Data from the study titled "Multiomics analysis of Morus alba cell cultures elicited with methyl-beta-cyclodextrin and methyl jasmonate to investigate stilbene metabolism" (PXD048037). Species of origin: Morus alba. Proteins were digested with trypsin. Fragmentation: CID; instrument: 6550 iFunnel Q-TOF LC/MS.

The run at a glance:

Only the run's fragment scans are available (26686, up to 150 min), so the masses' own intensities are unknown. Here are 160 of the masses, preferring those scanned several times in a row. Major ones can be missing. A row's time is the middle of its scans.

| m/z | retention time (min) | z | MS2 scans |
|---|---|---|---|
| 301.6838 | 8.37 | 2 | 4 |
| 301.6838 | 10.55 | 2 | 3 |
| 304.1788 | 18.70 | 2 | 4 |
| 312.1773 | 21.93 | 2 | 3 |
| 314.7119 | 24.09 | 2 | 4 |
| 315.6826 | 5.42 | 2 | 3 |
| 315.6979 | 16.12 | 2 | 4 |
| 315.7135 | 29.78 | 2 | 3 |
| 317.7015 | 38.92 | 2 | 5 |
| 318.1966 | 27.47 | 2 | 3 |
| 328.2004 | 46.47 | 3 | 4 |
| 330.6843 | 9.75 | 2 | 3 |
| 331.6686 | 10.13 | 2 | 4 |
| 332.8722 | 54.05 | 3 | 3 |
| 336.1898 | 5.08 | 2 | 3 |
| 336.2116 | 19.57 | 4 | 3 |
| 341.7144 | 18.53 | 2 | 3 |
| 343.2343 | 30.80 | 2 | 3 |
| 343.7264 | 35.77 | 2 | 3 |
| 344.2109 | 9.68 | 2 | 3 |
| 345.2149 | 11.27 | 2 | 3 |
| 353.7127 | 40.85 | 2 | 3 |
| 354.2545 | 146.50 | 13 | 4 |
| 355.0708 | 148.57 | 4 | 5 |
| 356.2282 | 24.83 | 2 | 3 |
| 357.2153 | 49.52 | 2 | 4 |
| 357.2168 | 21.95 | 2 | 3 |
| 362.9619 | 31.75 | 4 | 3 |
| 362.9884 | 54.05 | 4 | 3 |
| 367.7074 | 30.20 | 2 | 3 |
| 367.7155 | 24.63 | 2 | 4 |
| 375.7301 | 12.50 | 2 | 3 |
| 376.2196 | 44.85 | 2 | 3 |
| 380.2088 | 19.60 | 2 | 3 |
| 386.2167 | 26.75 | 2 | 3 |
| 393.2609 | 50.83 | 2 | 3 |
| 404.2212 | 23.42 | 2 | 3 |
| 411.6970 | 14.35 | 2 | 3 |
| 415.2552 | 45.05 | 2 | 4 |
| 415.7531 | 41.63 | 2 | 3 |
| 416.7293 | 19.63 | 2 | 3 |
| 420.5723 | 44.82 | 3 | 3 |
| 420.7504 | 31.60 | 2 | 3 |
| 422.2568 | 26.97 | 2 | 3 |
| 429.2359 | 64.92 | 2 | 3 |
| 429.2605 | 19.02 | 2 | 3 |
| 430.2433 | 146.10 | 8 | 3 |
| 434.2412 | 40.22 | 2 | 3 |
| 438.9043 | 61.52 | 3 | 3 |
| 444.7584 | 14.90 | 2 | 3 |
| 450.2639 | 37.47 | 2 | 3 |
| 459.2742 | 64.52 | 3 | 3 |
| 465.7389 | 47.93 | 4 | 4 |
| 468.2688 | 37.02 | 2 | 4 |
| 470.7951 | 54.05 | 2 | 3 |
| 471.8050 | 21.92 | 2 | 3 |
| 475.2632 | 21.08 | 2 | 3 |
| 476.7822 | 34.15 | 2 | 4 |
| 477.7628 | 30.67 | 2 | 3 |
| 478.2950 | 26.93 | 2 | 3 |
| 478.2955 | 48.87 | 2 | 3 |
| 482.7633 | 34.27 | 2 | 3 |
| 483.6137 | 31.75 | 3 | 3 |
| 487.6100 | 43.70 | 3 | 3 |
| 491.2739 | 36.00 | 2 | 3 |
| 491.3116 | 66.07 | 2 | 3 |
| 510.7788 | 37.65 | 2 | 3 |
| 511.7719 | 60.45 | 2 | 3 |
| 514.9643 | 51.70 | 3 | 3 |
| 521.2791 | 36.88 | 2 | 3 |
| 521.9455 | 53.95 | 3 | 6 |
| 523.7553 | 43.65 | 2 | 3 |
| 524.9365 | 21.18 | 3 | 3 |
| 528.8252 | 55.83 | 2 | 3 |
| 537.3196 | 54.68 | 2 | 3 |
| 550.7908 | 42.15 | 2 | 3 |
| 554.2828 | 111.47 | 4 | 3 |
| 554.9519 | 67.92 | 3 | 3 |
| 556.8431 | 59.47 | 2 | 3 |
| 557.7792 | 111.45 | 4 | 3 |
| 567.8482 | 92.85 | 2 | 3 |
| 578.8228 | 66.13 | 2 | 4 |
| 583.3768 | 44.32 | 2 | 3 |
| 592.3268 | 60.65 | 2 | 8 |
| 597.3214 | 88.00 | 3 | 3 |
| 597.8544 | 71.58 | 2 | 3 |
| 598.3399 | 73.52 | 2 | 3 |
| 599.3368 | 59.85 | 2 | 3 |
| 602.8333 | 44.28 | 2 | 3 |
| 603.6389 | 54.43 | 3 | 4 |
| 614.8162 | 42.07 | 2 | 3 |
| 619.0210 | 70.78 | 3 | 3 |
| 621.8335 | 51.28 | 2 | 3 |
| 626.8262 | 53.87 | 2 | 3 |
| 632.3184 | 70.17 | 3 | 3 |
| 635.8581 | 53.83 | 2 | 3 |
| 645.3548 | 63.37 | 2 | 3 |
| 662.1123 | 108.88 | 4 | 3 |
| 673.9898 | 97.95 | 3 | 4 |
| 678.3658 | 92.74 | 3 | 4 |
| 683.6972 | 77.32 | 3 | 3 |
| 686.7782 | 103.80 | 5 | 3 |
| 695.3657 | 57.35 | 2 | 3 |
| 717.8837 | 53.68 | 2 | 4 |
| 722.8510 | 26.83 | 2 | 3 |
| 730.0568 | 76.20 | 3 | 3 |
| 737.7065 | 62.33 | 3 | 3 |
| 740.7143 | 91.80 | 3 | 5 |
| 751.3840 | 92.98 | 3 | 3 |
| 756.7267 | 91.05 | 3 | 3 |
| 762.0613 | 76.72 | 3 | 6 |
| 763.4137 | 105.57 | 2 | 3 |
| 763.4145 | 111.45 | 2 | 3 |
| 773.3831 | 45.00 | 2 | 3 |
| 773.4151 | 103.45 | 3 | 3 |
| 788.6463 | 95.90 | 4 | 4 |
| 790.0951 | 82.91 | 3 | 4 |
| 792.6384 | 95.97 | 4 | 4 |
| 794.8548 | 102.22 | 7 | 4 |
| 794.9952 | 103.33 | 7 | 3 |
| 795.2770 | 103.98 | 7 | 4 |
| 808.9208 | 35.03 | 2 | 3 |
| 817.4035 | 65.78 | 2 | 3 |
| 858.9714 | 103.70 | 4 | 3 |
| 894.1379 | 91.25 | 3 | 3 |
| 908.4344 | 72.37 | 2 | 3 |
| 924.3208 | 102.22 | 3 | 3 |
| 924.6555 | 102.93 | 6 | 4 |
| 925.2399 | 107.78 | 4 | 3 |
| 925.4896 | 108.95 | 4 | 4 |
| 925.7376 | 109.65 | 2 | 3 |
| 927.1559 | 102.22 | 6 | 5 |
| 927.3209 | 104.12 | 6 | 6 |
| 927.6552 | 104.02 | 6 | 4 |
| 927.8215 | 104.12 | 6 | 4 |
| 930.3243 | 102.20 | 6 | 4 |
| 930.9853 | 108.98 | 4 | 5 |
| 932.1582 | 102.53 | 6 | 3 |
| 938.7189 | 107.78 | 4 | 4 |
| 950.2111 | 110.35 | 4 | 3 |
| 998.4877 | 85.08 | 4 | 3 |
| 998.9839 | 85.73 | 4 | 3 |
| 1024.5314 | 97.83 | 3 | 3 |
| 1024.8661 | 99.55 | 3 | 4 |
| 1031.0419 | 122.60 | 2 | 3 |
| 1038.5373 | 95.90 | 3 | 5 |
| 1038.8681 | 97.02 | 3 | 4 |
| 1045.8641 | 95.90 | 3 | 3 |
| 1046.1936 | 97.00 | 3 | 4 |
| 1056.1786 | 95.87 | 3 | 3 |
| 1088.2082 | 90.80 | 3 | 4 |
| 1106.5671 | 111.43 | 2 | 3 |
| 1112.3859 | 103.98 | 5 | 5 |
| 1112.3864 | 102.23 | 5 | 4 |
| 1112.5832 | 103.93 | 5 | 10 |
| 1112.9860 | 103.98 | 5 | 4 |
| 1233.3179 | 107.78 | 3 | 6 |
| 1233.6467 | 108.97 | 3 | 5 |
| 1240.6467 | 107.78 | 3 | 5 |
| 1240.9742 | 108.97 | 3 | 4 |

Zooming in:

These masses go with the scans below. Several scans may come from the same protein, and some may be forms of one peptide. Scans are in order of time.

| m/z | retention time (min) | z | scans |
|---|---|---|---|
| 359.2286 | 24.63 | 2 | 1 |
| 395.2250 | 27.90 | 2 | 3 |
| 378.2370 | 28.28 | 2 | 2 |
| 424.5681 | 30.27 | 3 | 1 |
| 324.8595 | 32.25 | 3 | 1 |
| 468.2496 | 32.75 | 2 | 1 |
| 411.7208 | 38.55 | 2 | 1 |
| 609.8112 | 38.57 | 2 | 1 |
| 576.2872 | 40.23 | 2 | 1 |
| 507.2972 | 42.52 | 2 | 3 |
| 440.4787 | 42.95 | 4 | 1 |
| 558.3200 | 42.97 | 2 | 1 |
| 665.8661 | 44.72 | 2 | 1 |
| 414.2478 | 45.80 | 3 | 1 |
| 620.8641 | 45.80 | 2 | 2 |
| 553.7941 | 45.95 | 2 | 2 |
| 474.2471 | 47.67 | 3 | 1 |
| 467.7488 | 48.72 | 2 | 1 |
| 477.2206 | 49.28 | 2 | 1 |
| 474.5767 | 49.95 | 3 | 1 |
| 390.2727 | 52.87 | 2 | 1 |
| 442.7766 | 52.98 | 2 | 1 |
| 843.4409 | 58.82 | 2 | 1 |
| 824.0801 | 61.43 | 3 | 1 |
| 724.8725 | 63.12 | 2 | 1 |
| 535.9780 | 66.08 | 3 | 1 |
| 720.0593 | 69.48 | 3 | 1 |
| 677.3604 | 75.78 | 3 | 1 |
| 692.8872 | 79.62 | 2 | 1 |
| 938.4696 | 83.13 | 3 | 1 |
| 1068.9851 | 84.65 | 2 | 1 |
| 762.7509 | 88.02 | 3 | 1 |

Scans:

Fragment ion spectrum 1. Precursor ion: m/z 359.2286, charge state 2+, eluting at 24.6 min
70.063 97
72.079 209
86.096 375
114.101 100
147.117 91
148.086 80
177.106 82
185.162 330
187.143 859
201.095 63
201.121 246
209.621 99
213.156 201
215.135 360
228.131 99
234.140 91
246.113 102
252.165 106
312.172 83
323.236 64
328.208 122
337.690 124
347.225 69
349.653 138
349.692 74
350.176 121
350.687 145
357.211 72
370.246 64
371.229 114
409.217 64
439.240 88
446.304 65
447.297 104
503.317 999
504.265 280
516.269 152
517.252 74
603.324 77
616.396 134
Top hit: TIGVISK [good]
Protein: dynamin GTPase (L484_012638, W9SHM5, Morus notabilis)
Assignments:
mz,ion
234.140,y2+
347.225,y3+
446.304,y4+
503.317,y5+
252.165,y5++
616.396,y6+
215.135,b2+
371.229,b4+
187.143,a2+
185.162,int VI-CO
201.121,int IS
213.156,int VI
357.211,int GVIS
72.079,Imm-V
86.096,Imm-L/I

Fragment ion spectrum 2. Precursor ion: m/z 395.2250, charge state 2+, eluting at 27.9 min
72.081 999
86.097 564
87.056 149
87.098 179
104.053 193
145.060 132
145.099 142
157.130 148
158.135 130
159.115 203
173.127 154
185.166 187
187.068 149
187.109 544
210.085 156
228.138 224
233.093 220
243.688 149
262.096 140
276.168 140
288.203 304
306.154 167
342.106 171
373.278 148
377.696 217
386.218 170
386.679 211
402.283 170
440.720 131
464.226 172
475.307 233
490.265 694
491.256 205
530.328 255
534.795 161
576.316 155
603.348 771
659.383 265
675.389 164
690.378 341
Top hit: VSLDVTR [good]
Protein: Beta-fructofuranosidase, insoluble isoenzyme 1 (L484_019157, W9QUN2, Morus notabilis)
Assignments:
mz,ion
276.168,y2+
490.265,y4+
603.348,y5+
690.378,y6+
187.109,b2+
159.115,a2+
72.081,Imm-V
86.097,Imm-L/I

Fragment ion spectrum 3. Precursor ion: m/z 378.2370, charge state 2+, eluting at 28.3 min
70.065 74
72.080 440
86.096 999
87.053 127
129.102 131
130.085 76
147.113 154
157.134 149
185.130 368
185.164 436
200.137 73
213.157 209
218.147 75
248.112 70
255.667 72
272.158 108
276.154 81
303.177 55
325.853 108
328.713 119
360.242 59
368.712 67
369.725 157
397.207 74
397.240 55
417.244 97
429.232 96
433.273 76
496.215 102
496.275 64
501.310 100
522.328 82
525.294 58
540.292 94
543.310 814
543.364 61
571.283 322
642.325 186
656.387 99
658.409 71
Top hit: VIGPLEK [good]
Protein: Large ribosomal subunit protein bL21m (L484_014511, W9S9K8, Morus notabilis)
Assignments:
mz,ion
147.113,y1+
276.154,y2+
543.310,y5+
272.158,y5++
656.387,y6+
213.157,b2+
129.102,y1-H2O+
130.085,y1-NH3+
525.294,y5-H2O+
185.164,a2+
369.725,prec-NH3++
397.207,int GPLE
70.065,Imm-P
72.080,Imm-V
86.096,Imm-L/I

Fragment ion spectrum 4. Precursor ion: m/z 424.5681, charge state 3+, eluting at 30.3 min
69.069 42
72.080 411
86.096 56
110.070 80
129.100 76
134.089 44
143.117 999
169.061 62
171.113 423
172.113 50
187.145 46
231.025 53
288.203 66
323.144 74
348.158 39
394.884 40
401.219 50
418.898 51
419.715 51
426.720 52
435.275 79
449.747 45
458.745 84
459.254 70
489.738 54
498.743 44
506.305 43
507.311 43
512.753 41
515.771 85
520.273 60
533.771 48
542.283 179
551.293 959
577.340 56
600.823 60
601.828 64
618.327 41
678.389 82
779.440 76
Top hit: AVANHTTAAFIR [firm]
Protein: 26S protease regulatory subunit 6B-like protein (L484_018812, W9R6T4, Morus notabilis)
Assignments:
mz,ion
288.203,y2+
435.275,y3+
506.305,y4+
577.340,y5+
678.389,y6+
779.440,y7+
458.745,y8++
515.771,y9++
551.293,y10++
600.823,y11++
171.113,b2+
449.747,y8-H2O++
542.283,y10-H2O++
143.117,a2+
418.898,prec-NH3+++
323.144,int ANH
72.080,Imm-V
86.096,Imm-L/I
110.070,Imm-H

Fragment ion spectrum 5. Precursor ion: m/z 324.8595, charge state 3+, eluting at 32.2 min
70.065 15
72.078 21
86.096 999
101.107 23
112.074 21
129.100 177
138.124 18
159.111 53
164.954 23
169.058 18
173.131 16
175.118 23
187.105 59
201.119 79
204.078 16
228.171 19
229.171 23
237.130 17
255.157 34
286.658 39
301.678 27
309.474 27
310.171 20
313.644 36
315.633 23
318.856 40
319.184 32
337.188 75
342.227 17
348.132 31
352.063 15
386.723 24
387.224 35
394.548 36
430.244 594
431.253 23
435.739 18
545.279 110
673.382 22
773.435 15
Top hit: ISVKPSWR [firm]
Protein: 60S ribosomal protein L32-1 (L484_015831, W9RDP8, Morus notabilis)
Assignments:
mz,ion
175.118,y1+
545.279,y4+
673.382,y5+
337.188,y5++
386.723,y6++
430.244,y7++
201.119,b2+
173.131,a2+
318.856,prec-H2O+++
319.184,prec-NH3+++
159.111,int SV-CO
187.105,int SV
70.065,Imm-P
72.078,Imm-V
86.096,Imm-L/I
101.107,Imm-K

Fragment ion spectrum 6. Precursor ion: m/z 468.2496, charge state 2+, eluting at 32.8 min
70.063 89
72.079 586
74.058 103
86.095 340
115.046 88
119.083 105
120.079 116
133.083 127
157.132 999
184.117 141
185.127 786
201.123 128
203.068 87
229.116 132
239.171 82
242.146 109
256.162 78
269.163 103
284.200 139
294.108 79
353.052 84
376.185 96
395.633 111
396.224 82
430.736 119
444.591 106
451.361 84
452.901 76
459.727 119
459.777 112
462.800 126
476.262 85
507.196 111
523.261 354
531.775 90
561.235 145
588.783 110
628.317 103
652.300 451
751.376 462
Top hit: ALVENSFR [good]
Protein: Large proline-rich protein BAG6 (L484_011666, W9RF91, Morus notabilis)
Assignments:
mz,ion
523.261,y4+
652.300,y5+
751.376,y6+
376.185,y6++
185.127,b2+
284.200,b3+
157.132,a2+
201.123,int VE-CO
229.116,int VE
72.079,Imm-V
86.095,Imm-L/I
120.079,Imm-F

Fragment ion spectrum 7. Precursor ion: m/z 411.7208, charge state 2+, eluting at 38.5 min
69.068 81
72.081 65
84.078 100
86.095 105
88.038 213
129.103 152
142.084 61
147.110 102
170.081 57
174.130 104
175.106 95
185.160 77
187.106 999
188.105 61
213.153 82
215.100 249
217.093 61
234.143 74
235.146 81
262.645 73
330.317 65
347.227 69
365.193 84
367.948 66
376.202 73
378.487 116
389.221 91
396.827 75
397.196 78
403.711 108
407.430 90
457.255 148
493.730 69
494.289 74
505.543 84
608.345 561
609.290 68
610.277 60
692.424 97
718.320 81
Top hit: DVNFLSK [firm]
Protein: C2 domain-containing protein (L484_002544, W9RKZ0, Morus notabilis)
Assignments:
mz,ion
147.110,y1+
234.143,y2+
347.227,y3+
494.289,y4+
608.345,y5+
215.100,b2+
88.038,a1+
187.106,a2+
72.081,Imm-V
86.095,Imm-L/I

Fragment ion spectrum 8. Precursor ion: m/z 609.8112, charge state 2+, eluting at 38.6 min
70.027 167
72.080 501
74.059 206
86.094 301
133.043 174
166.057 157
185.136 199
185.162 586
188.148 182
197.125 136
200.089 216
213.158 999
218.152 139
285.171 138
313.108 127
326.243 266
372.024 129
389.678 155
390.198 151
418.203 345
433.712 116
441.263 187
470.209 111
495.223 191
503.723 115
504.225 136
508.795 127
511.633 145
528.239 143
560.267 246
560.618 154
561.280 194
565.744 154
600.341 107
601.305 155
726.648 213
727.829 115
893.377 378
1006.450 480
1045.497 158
Top hit: VILDC(cam)SIENR [firm]
Protein: Glucosamine 6-phosphate N-acetyltransferase (L484_015389, W9RG41, Morus notabilis)
Assignments:
mz,ion
418.203,y3+
389.678,y6++
893.377,y7+
1006.450,y8+
560.267,y9++
213.158,b2+
326.243,b3+
441.263,b4+
601.305,b5+
495.223,y8-NH3++
185.162,a2+
72.080,Imm-V
86.094,Imm-L/I
133.043,Imm-C(cam)

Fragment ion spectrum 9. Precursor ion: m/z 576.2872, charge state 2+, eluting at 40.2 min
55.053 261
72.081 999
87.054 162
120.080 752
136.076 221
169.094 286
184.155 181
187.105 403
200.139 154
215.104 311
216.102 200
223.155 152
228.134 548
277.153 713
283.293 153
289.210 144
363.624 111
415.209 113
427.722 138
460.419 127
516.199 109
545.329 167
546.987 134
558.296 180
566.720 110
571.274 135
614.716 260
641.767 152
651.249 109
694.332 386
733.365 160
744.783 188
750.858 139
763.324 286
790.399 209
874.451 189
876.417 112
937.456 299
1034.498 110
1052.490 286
Top hit: VDFGDSAALEK [firm]
Protein: Ornithine aminotransferase (L484_005329, W9RH73, Morus notabilis)
Assignments:
mz,ion
733.365,y7+
790.399,y8+
937.456,y9+
1052.490,y10+
215.104,b2+
763.324,b8+
876.417,b9+
1034.498,y10-H2O+
516.199,b5-H2O+
187.105,a2+
72.081,Imm-V
120.080,Imm-F

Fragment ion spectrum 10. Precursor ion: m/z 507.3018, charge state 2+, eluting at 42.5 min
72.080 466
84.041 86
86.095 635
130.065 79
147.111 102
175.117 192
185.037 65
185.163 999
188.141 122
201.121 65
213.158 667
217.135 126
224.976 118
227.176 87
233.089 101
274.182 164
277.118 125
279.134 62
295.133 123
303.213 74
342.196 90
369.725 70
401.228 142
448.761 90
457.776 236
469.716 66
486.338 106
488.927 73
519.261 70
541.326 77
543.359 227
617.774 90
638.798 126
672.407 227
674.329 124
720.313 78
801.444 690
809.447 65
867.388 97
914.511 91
Top hit: VLEEGIVVR [firm]
Protein: Peroxisomal fatty acid beta-oxidation multifunctional protein AIM1 (L484_001213, W9RPA6, Morus notabilis)
Assignments:
mz,ion
175.117,y1+
274.182,y2+
486.338,y4+
543.359,y5+
672.407,y6+
801.444,y7+
401.228,y7++
457.776,y8++
213.158,b2+
342.196,b3+
448.761,y8-H2O++
185.163,a2+
72.080,Imm-V
86.095,Imm-L/I

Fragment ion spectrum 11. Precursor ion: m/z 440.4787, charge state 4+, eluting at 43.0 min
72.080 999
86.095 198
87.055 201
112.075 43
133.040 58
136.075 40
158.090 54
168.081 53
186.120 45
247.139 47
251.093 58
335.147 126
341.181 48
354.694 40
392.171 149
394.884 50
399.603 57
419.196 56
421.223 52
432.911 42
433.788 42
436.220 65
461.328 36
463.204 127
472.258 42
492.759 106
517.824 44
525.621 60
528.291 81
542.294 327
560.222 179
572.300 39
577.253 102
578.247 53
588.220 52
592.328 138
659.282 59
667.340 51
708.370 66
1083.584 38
Top hit: VKDDHIYLVVNAGC(cam)R [firm]
Protein: Aminomethyltransferase (L484_014190, W9RJW9, Morus notabilis)
Assignments:
mz,ion
335.147,y2+
168.081,y2++
392.171,y3+
463.204,y4+
577.253,y5+
708.370,b6+
354.694,b6++
436.220,b7++
492.759,b8++
1083.584,b9+
542.294,b9++
394.884,b10+++
432.911,b11+++
158.090,y1-NH3+
560.222,y5-NH3+
659.282,y6-NH3+
578.247,b5-NH3+
72.080,Imm-V
86.095,Imm-L/I
87.055,Imm-N
136.075,Imm-Y

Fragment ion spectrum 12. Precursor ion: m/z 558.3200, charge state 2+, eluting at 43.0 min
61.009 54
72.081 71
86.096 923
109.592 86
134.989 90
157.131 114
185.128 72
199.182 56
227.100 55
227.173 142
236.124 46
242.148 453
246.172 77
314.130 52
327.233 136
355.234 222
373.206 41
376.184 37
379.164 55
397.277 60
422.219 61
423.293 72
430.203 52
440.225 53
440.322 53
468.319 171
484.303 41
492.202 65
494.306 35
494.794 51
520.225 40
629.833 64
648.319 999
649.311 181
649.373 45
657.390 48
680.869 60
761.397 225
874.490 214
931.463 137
Top hit: AGILLPESSTK [fair]
Protein: Protein groES (L484_010016, W9QG08, Morus notabilis), if the peptide is right
Assignments:
mz,ion
422.219,y4+
648.319,y6+
761.397,y7+
874.490,y8+
242.148,b3+
355.234,b4+
468.319,b5+
440.322,a5+
199.182,int IL-CO
227.100,int PE
227.173,int IL
86.096,Imm-L/I

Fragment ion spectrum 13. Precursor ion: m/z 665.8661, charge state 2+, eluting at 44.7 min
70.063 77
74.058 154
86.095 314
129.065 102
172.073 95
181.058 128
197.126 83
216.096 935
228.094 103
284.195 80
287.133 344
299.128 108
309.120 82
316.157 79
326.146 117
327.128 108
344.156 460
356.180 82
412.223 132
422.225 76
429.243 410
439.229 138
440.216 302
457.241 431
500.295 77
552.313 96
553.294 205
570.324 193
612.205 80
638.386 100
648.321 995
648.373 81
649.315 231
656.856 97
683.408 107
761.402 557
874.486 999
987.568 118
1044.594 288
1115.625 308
Top hit: TNAGILLPESSTK [firm]
Protein: Protein groES (L484_010016, W9QG08, Morus notabilis)
Assignments:
mz,ion
422.225,y4+
648.321,y6+
761.402,y7+
874.486,y8+
987.568,y9+
1044.594,y10+
1115.625,y11+
216.096,b2+
287.133,b3+
344.156,b4+
457.241,b5+
570.324,b6+
683.408,b7+
326.146,b4-H2O+
327.128,b4-NH3+
439.229,b5-H2O+
440.216,b5-NH3+
552.313,b6-H2O+
553.294,b6-NH3+
429.243,a5+
656.856,prec-H2O++
129.065,int AG
284.195,int GIL
70.063,Imm-P
74.058,Imm-T
86.095,Imm-L/I

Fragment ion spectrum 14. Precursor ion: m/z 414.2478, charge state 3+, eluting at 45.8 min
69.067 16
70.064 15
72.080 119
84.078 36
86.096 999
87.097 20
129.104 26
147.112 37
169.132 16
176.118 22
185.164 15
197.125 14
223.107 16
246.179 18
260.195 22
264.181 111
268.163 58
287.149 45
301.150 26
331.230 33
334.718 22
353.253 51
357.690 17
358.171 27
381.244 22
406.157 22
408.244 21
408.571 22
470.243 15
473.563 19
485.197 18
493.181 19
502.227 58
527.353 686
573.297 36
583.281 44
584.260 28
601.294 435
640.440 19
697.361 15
Top hit: DKSGNVLPVALK [firm]
Protein: Protein groES (L484_010016, W9QG08, Morus notabilis)
Assignments:
mz,ion
147.112,y1+
260.195,y2+
331.230,y3+
527.353,y5+
264.181,y5++
640.440,y6+
502.227,b5+
601.294,b6+
301.150,b6++
357.690,b7++
485.197,b5-NH3+
583.281,b6-H2O+
584.260,b6-NH3+
697.361,b7-NH3+
573.297,a6+
408.244,prec-H2O+++
408.571,prec-NH3+++
268.163,int PVA
358.171,int SGNV
70.064,Imm-P
72.080,Imm-V
86.096,Imm-L/I

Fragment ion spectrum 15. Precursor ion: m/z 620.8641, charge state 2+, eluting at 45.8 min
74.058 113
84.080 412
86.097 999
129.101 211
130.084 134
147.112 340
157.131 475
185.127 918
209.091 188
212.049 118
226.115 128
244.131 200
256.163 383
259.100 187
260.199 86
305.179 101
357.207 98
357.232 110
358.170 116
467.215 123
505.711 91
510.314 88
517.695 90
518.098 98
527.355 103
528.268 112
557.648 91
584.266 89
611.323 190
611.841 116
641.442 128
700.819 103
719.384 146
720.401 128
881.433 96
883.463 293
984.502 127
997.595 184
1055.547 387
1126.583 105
The same neutral mass as scan 14, in a different charge state and at about the same time. Shared peaks include scan 14's y1+, y2+ and y5+.
Top hit: DKSGNVLPVALK [good]
Protein: Protein groES (L484_010016, W9QG08, Morus notabilis)
Assignments:
mz,ion
147.112,y1+
260.199,y2+
527.355,y5+
997.595,y10+
244.131,b2+
129.101,y1-H2O+
130.084,y1-NH3+
226.115,b2-H2O+
584.266,b6-NH3+
358.170,int SGNV
84.080,Imm-K-NH3
86.097,Imm-L/I

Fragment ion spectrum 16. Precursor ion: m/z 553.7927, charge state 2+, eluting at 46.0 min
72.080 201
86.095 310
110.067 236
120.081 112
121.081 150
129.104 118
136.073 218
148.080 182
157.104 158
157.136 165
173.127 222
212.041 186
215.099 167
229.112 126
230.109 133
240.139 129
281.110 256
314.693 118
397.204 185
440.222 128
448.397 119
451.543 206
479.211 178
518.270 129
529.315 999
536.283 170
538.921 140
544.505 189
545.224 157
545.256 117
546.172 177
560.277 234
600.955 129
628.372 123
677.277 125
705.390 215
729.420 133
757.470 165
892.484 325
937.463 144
Top hit: VDYTVPSIGR [good]
Protein: Ribonuclease (L484_011603, W9RKR0, Morus notabilis)
Assignments:
mz,ion
529.315,y5+
628.372,y6+
314.693,y6++
729.420,y7+
892.484,y8+
215.099,b2+
479.211,b4+
560.277,b5-H2O+
72.080,Imm-V
86.095,Imm-L/I
136.073,Imm-Y

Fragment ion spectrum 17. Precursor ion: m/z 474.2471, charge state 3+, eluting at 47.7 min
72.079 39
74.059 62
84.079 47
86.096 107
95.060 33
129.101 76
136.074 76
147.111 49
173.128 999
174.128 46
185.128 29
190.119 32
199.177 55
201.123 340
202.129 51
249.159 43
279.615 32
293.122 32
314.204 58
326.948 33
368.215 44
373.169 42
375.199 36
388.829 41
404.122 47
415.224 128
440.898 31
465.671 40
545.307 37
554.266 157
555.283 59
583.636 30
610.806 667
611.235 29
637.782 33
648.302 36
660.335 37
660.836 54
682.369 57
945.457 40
Top hit: TVLYDFHVANGGK [firm]
Protein: Aminomethyltransferase (L484_014190, W9RJW9, Morus notabilis)
Assignments:
mz,ion
147.111,y1+
74.059,y1++
375.199,y4+
545.307,y6+
682.369,y7+
415.224,y8++
554.266,y10++
610.806,y11++
660.335,y12++
201.123,b2+
314.204,b3+
129.101,y1-H2O+
173.128,a2+
72.079,Imm-V
84.079,Imm-K-NH3
86.096,Imm-L/I
136.074,Imm-Y
660.836,y12++ isotope

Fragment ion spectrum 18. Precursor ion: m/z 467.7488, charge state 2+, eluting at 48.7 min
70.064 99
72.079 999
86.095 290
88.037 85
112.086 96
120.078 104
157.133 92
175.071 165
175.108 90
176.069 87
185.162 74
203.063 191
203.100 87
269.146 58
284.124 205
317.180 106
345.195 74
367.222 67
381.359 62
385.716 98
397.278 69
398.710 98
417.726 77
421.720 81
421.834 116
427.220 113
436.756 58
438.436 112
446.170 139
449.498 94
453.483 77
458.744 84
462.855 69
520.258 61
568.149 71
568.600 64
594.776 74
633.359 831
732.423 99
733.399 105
Top hit: DSVPFLEK [fair]
Protein: Aminomethyltransferase (L484_014190, W9RJW9, Morus notabilis), if the peptide is right
Assignments:
mz,ion
633.359,y5+
317.180,y5++
732.423,y6+
203.063,b2+
284.124,b3-H2O+
175.071,a2+
458.744,prec-H2O++
70.064,Imm-P
72.079,Imm-V
86.095,Imm-L/I

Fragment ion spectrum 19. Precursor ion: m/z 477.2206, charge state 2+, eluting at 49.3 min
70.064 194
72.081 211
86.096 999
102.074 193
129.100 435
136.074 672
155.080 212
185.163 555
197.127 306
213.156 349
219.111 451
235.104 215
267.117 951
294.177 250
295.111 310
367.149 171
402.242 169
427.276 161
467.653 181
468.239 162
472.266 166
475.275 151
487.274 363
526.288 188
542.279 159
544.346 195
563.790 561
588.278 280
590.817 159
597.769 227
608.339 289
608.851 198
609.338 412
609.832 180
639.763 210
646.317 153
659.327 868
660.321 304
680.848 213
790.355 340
Top hit: YMAYMFK [firm]
Protein: Glyceraldehyde-3-phosphate dehydrogenase (L484_023933, W9R0D7, Morus notabilis)
Assignments:
mz,ion
294.177,y2+
588.278,y4+
659.327,y5+
790.355,y6+
295.111,b2+
129.100,y1-H2O+
267.117,a2+
136.074,Imm-Y

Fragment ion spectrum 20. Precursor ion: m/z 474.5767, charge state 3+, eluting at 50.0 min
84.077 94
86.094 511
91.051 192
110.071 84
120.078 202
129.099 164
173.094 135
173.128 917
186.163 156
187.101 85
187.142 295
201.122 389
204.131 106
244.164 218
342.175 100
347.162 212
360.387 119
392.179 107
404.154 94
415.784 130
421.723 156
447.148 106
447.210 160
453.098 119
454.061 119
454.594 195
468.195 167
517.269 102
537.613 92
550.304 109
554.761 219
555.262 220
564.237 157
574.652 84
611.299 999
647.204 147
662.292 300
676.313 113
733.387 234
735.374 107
Top hit: TVLYDFHVAN(deam)GGK [speculative]
Protein: Aminomethyltransferase (L484_014190, W9RJW9, Morus notabilis), if the peptide is right
Assignments:
mz,ion
204.131,y2+
447.210,y5+
342.175,y7++
554.761,y10++
611.299,y11++
201.122,b2+
173.128,a2+
392.179,int LYD
86.094,Imm-L/I
110.071,Imm-H
120.078,Imm-F
555.262,y10++ isotope

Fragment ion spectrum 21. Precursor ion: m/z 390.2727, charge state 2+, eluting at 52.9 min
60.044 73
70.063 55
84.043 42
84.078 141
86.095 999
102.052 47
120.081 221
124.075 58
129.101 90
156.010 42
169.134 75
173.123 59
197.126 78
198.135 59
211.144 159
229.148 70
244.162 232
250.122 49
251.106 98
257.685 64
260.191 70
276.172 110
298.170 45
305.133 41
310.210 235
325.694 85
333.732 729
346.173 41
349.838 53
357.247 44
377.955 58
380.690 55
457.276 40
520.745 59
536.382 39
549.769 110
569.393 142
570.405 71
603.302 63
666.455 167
Top hit: LPVIIPK [good]
Protein: Serine/threonine-protein kinase ATR (L484_006077, W9QBZ9, Morus notabilis)
Assignments:
mz,ion
244.162,y2+
357.247,y3+
569.393,y5+
666.455,y6+
333.732,y6++
211.144,b2+
310.210,b3+
536.382,b5+
129.101,y1-H2O+
169.134,int PV-CO
197.126,int PV
70.063,Imm-P
86.095,Imm-L/I

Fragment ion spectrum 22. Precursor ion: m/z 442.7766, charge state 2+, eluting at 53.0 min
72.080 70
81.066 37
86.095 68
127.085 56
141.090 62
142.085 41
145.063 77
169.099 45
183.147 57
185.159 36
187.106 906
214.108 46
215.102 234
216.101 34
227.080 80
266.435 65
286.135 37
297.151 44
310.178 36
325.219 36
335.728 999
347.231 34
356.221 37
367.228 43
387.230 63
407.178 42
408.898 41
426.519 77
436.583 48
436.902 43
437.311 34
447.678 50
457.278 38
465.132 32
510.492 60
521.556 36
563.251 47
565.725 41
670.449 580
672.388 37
Top hit: DVPLLISK [tentative]
Protein: Chalcone synthase 4 (CHS4, A0A1B2LQS3, Morus notabilis), if the peptide is right
Assignments:
mz,ion
347.231,y3+
670.449,y6+
335.728,y6++
215.102,b2+
187.106,a2+
437.311,int PLLI
72.080,Imm-V
86.095,Imm-L/I

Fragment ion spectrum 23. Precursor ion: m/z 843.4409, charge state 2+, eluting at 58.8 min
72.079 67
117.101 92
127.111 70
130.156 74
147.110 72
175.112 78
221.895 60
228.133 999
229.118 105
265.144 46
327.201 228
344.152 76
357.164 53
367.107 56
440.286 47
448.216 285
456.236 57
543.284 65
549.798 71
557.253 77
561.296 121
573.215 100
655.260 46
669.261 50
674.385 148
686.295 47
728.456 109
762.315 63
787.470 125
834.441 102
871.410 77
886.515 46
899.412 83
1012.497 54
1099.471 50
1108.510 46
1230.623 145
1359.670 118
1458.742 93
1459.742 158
Top hit: VQVEDDNVLLVSGE(me)R [speculative]
Protein: SHSP domain-containing protein (L484_003777, W9QZZ7, Morus notabilis), if the peptide is right
Assignments:
mz,ion
561.296,y5+
674.385,y6+
787.470,y7+
1230.623,y11+
1359.670,y12+
1458.742,y13+
228.133,b2+
327.201,b3+
456.236,b4+
686.295,b6+
899.412,b8+
1012.497,b9+
543.284,y5-H2O+
549.798,y10-NH3++
669.261,b6-NH3+
871.410,a8+
834.441,prec-H2O++
229.118,int VE
440.286,int NVLL
72.079,Imm-V
1459.742,y13+ isotope

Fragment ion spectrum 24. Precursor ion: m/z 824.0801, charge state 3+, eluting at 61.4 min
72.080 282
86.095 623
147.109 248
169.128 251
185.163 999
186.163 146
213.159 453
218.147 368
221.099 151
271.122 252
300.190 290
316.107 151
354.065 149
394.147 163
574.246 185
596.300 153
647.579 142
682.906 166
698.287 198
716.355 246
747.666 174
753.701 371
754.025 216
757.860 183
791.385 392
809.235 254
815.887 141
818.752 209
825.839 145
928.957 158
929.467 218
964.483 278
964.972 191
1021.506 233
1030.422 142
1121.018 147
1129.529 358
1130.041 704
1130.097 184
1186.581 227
Top hit: VLSENAETLELISQHQAMEEAK [good]
Protein: Phospholipase-like protein (L484_008367, W9SLU2, Morus notabilis)
Assignments:
mz,ion
218.147,y2+
928.957,y16++
964.483,y17++
1021.506,y18++
1129.529,y20++
213.159,b2+
300.190,b3+
1121.018,y20-NH3++
596.300,b6-H2O+
185.163,a2+
72.080,Imm-V
86.095,Imm-L/I
929.467,y16++ isotope

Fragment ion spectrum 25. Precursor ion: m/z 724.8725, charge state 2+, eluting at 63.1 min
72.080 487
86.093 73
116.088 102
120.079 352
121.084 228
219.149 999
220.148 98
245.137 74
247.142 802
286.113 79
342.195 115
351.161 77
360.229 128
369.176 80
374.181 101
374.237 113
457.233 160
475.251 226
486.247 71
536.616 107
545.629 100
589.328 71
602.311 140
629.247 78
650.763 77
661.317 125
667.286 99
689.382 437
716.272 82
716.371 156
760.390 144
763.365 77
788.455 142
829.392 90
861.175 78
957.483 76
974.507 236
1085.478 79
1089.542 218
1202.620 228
Top hit: unknown

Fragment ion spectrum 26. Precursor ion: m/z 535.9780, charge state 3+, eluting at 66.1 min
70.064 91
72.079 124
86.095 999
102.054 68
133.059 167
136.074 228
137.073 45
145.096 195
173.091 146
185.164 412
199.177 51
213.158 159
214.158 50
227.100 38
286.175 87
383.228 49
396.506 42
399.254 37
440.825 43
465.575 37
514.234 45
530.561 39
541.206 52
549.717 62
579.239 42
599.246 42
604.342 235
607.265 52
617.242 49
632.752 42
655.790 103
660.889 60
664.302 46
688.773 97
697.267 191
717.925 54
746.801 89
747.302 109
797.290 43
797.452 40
Top hit: TAIIPEAITLEHVAK [good]
Protein: SUN domain-containing protein (L484_012197, W9R9S3, Morus notabilis)
Assignments:
mz,ion
797.452,y7+
604.342,y11++
660.889,y12++
173.091,b2+
286.175,b3+
399.254,b4+
145.096,a2+
70.064,Imm-P
72.079,Imm-V
86.095,Imm-L/I
102.054,Imm-E

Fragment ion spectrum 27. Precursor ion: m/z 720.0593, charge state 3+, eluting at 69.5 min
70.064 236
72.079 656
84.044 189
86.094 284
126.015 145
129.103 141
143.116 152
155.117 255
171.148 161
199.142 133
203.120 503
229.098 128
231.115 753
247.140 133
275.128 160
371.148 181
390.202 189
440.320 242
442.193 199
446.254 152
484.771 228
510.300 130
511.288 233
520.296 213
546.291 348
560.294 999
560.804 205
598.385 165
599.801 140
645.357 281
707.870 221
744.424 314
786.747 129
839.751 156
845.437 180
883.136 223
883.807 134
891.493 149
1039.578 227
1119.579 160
Top hit: KVVISAPSADAPMFVVGVNEK [good]
Protein: Glyceraldehyde-3-phosphate dehydrogenase (L484_023933, W9R0D7, Morus notabilis)
Assignments:
mz,ion
390.202,y3+
546.291,y5+
645.357,y6+
744.424,y7+
891.493,y8+
446.254,y8++
1119.579,y10+
560.294,y10++
440.320,b4+
598.385,b6+
484.771,b10++
1039.578,b11+
520.296,b11++
707.870,b14++
129.103,y1-H2O+
155.117,b3-H2O++
511.288,b11-H2O++
171.148,int VV-CO
199.142,int VV
229.098,int PM
442.193,int PSADA
70.064,Imm-P
72.079,Imm-V
84.044,Imm-E-H2O
86.094,Imm-L/I

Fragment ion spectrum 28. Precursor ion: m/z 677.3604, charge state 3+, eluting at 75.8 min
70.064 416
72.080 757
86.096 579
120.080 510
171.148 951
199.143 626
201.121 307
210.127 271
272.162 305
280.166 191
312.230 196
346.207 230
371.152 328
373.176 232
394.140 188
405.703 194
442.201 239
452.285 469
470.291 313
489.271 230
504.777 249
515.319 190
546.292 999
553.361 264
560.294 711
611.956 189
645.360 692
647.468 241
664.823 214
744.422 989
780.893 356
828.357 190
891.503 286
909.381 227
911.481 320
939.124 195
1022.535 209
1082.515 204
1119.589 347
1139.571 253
Relative to scan 27, the neutral mass is about 128.10 Da lighter. Shared peaks include that scan's y5+, y6+, y7+, y8+, y10+ and y10++. Moved by the same mass: scan 27's b4+ to 312.230 (b3+ here), b6+ to 470.291 (b5+ here), b11+ to 911.481 (b10+ here).
Top hit: VVISAPSADAPMFVVGVNEK [firm]
Protein: Glyceraldehyde-3-phosphate dehydrogenase (L484_023933, W9R0D7, Morus notabilis)
Assignments:
mz,ion
489.271,y4+
546.292,y5+
645.360,y6+
744.422,y7+
891.503,y8+
1022.535,y9+
1119.589,y10+
560.294,y10++
780.893,y15++
199.143,b2+
312.230,b3+
470.291,b5+
911.481,b10+
1139.571,b12+
373.176,y3-NH3+
452.285,b5-H2O+
171.148,a2+
272.162,int ISA
70.064,Imm-P
72.080,Imm-V
86.096,Imm-L/I
120.080,Imm-F

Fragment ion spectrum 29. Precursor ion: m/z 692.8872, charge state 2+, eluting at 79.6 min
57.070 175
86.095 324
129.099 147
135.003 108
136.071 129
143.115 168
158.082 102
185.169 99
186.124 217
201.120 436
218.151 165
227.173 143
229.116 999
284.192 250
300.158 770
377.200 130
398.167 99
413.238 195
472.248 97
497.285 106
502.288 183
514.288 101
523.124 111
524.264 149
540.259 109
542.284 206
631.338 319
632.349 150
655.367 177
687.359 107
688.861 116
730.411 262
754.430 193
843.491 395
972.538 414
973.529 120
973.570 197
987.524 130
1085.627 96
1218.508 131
Top hit: DLALELVENGLAK [firm]
Protein: Ribonuclease (L484_011603, W9RKR0, Morus notabilis)
Assignments:
mz,ion
218.151,y2+
502.288,y5+
631.338,y6+
730.411,y7+
843.491,y8+
972.538,y9+
1085.627,y10+
229.116,b2+
300.158,b3+
413.238,b4+
542.284,b5+
655.367,b6+
754.430,b7+
524.264,b5-H2O+
201.120,a2+
514.288,a5+
86.095,Imm-L/I

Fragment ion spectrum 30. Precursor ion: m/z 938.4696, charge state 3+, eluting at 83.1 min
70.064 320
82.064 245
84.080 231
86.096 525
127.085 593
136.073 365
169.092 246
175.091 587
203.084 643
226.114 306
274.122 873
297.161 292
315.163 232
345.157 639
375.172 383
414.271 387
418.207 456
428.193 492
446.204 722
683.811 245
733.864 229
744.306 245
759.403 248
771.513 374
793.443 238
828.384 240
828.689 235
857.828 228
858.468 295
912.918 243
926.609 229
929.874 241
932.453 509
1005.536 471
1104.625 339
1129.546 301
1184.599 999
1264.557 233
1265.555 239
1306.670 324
Top hit: AMAATPADVKEFP(ox)NSYVFVVDMPGLK [fair] or AMAATP(ox)ADVKEFPNSYVFVVDMPGLK [speculative]
Protein: SHSP domain-containing protein (L484_003777, W9QZZ7, Morus notabilis)
Assignments, assuming the first:
mz,ion
414.271,y4+
759.403,y7+
858.468,y8+
1005.536,y9+
1184.599,y21++
203.084,b2+
274.122,b3+
345.157,b4+
446.204,b5+
828.384,b9+
428.193,b5-H2O+
175.091,a2+
418.207,a5+
932.453,prec-H2O+++
70.064,Imm-P
84.080,Imm-K-NH3
86.096,Imm-L/I
136.073,Imm-Y

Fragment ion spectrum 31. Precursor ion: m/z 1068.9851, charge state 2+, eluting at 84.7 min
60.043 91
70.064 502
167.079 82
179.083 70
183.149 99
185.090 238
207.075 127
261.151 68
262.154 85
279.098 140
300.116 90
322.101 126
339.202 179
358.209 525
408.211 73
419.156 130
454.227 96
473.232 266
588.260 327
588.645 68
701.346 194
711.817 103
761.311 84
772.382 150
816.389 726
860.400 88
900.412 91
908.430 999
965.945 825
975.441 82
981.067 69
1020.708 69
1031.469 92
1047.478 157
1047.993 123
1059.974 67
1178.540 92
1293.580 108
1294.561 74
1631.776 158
Top hit: unassigned

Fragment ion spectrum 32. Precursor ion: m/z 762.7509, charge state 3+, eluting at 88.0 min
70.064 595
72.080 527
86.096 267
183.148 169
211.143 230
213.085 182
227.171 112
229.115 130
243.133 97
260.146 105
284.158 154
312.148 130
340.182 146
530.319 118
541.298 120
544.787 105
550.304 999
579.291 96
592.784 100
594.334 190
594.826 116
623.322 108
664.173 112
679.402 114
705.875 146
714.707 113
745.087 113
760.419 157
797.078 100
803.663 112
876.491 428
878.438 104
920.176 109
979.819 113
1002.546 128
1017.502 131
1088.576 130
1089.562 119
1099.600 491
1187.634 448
Top hit: DVGVHGLVVPDVPLEETEILR [good]
Protein: Indole-3-glycerol phosphate lyase (L484_012558, W9QCL1, Morus notabilis)
Assignments:
mz,ion
760.419,y6+
1002.546,y8+
1099.600,y9+
550.304,y9++
705.875,y12++
876.491,b9+
1088.576,b11+
544.787,b11++
1187.634,b12+
594.334,b12++
541.298,y9-H2O++
183.148,int PL-CO
211.143,int PL
213.085,int PD
243.133,int LE
70.064,Imm-P
72.080,Imm-V
86.096,Imm-L/I

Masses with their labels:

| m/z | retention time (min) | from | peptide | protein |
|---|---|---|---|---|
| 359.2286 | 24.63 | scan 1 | TIGVISK | dynamin GTPase (W9SHM5) |
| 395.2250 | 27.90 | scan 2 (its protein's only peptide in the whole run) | VSLDVTR | Beta-fructofuranosidase, insoluble isoenzyme 1 (W9QUN2) (rests on one peptide) |
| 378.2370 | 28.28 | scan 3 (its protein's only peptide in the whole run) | VIGPLEK | Large ribosomal subunit protein bL21m (W9S9K8) (rests on one peptide) |
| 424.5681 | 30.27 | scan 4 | AVANHTTAAFIR | 26S protease regulatory subunit 6B-like protein (W9R6T4) |
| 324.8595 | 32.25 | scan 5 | ISVKPSWR | 60S ribosomal protein L32-1 (W9RDP8) |
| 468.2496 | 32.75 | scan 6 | ALVENSFR | Large proline-rich protein BAG6 (W9RF91) |
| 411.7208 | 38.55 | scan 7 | DVNFLSK | C2 domain-containing protein (W9RKZ0) |
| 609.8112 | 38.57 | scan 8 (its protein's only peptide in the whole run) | VILDC(cam)SIENR | Glucosamine 6-phosphate N-acetyltransferase (W9RG41) (rests on one peptide) |
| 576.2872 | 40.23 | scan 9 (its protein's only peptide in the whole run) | VDFGDSAALEK | Ornithine aminotransferase (W9RH73) (rests on one peptide) |
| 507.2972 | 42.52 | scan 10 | VLEEGIVVR | Peroxisomal fatty acid beta-oxidation multifunctional protein AIM1 (W9RPA6) |
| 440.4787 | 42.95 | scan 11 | VKDDHIYLVVNAGC(cam)R | Aminomethyltransferase (W9RJW9) |
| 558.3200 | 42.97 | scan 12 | AGILLPESSTK (uncertain) | Protein groES (W9QG08), if the peptide is right |
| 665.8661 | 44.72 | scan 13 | TNAGILLPESSTK | Protein groES (W9QG08) |
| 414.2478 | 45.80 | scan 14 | DKSGNVLPVALK | Protein groES (W9QG08) |
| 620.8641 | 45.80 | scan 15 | DKSGNVLPVALK | Protein groES (W9QG08) |
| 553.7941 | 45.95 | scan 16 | VDYTVPSIGR | Ribonuclease (W9RKR0) |
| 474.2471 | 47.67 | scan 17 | TVLYDFHVANGGK | Aminomethyltransferase (W9RJW9) |
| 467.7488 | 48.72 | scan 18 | DSVPFLEK (uncertain) | Aminomethyltransferase (W9RJW9), if the peptide is right |
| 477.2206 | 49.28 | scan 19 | YMAYMFK | Glyceraldehyde-3-phosphate dehydrogenase (W9R0D7) |
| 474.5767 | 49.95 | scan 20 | TVLYDFHVAN(deam)GGK (only a guess) | Aminomethyltransferase (W9RJW9), if the peptide is right |
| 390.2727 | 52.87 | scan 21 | LPVIIPK | Serine/threonine-protein kinase ATR (W9QBZ9) |
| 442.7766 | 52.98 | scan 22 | DVPLLISK (only a guess) | CHS4, if the peptide is right |
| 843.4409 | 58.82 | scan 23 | VQVEDDNVLLVSGE(me)R (only a guess) | SHSP domain-containing protein (W9QZZ7), if the peptide is right |
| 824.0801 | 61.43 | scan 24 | VLSENAETLELISQHQAMEEAK | Phospholipase-like protein (W9SLU2) |
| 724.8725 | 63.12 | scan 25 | not assigned | - |
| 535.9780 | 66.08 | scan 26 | TAIIPEAITLEHVAK | SUN domain-containing protein (W9R9S3) |
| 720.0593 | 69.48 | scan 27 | KVVISAPSADAPMFVVGVNEK | Glyceraldehyde-3-phosphate dehydrogenase (W9R0D7) |
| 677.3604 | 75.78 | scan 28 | VVISAPSADAPMFVVGVNEK | Glyceraldehyde-3-phosphate dehydrogenase (W9R0D7) |
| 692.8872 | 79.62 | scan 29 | DLALELVENGLAK | Ribonuclease (W9RKR0) |
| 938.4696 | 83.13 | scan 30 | AMAATPADVKEFP(ox)NSYVFVVDMPGLK (site uncertain) | SHSP domain-containing protein (W9QZZ7) |
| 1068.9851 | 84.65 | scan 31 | not assigned | - |
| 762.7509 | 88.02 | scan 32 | DVGVHGLVVPDVPLEETEILR | Indole-3-glycerol phosphate lyase (W9QCL1) |

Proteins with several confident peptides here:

- Scans 11 and 17: 2 peptides of Aminomethyltransferase (L484_014190, W9RJW9, Morus notabilis). These scans cover residues 38-50 and 137-151 of its 407 residues. Scans 18 and 20 may belong here too.
- Scans 13, 14 and 15: 2 peptides of Protein groES (L484_010016, W9QG08, Morus notabilis). These scans cover residues 24-36 and 51-62 of its 98 residues. Scan 12 may belong here too.
- Scans 16 and 29: 2 peptides of Ribonuclease (L484_011603, W9RKR0, Morus notabilis). These scans cover residues 87-96 and 321-333 of its 986 residues.
- Scans 19, 27 and 28: 3 peptides of Glyceraldehyde-3-phosphate dehydrogenase (L484_023933, W9R0D7, Morus notabilis). These scans cover residues 142-148 and 219-239 of its 440 residues.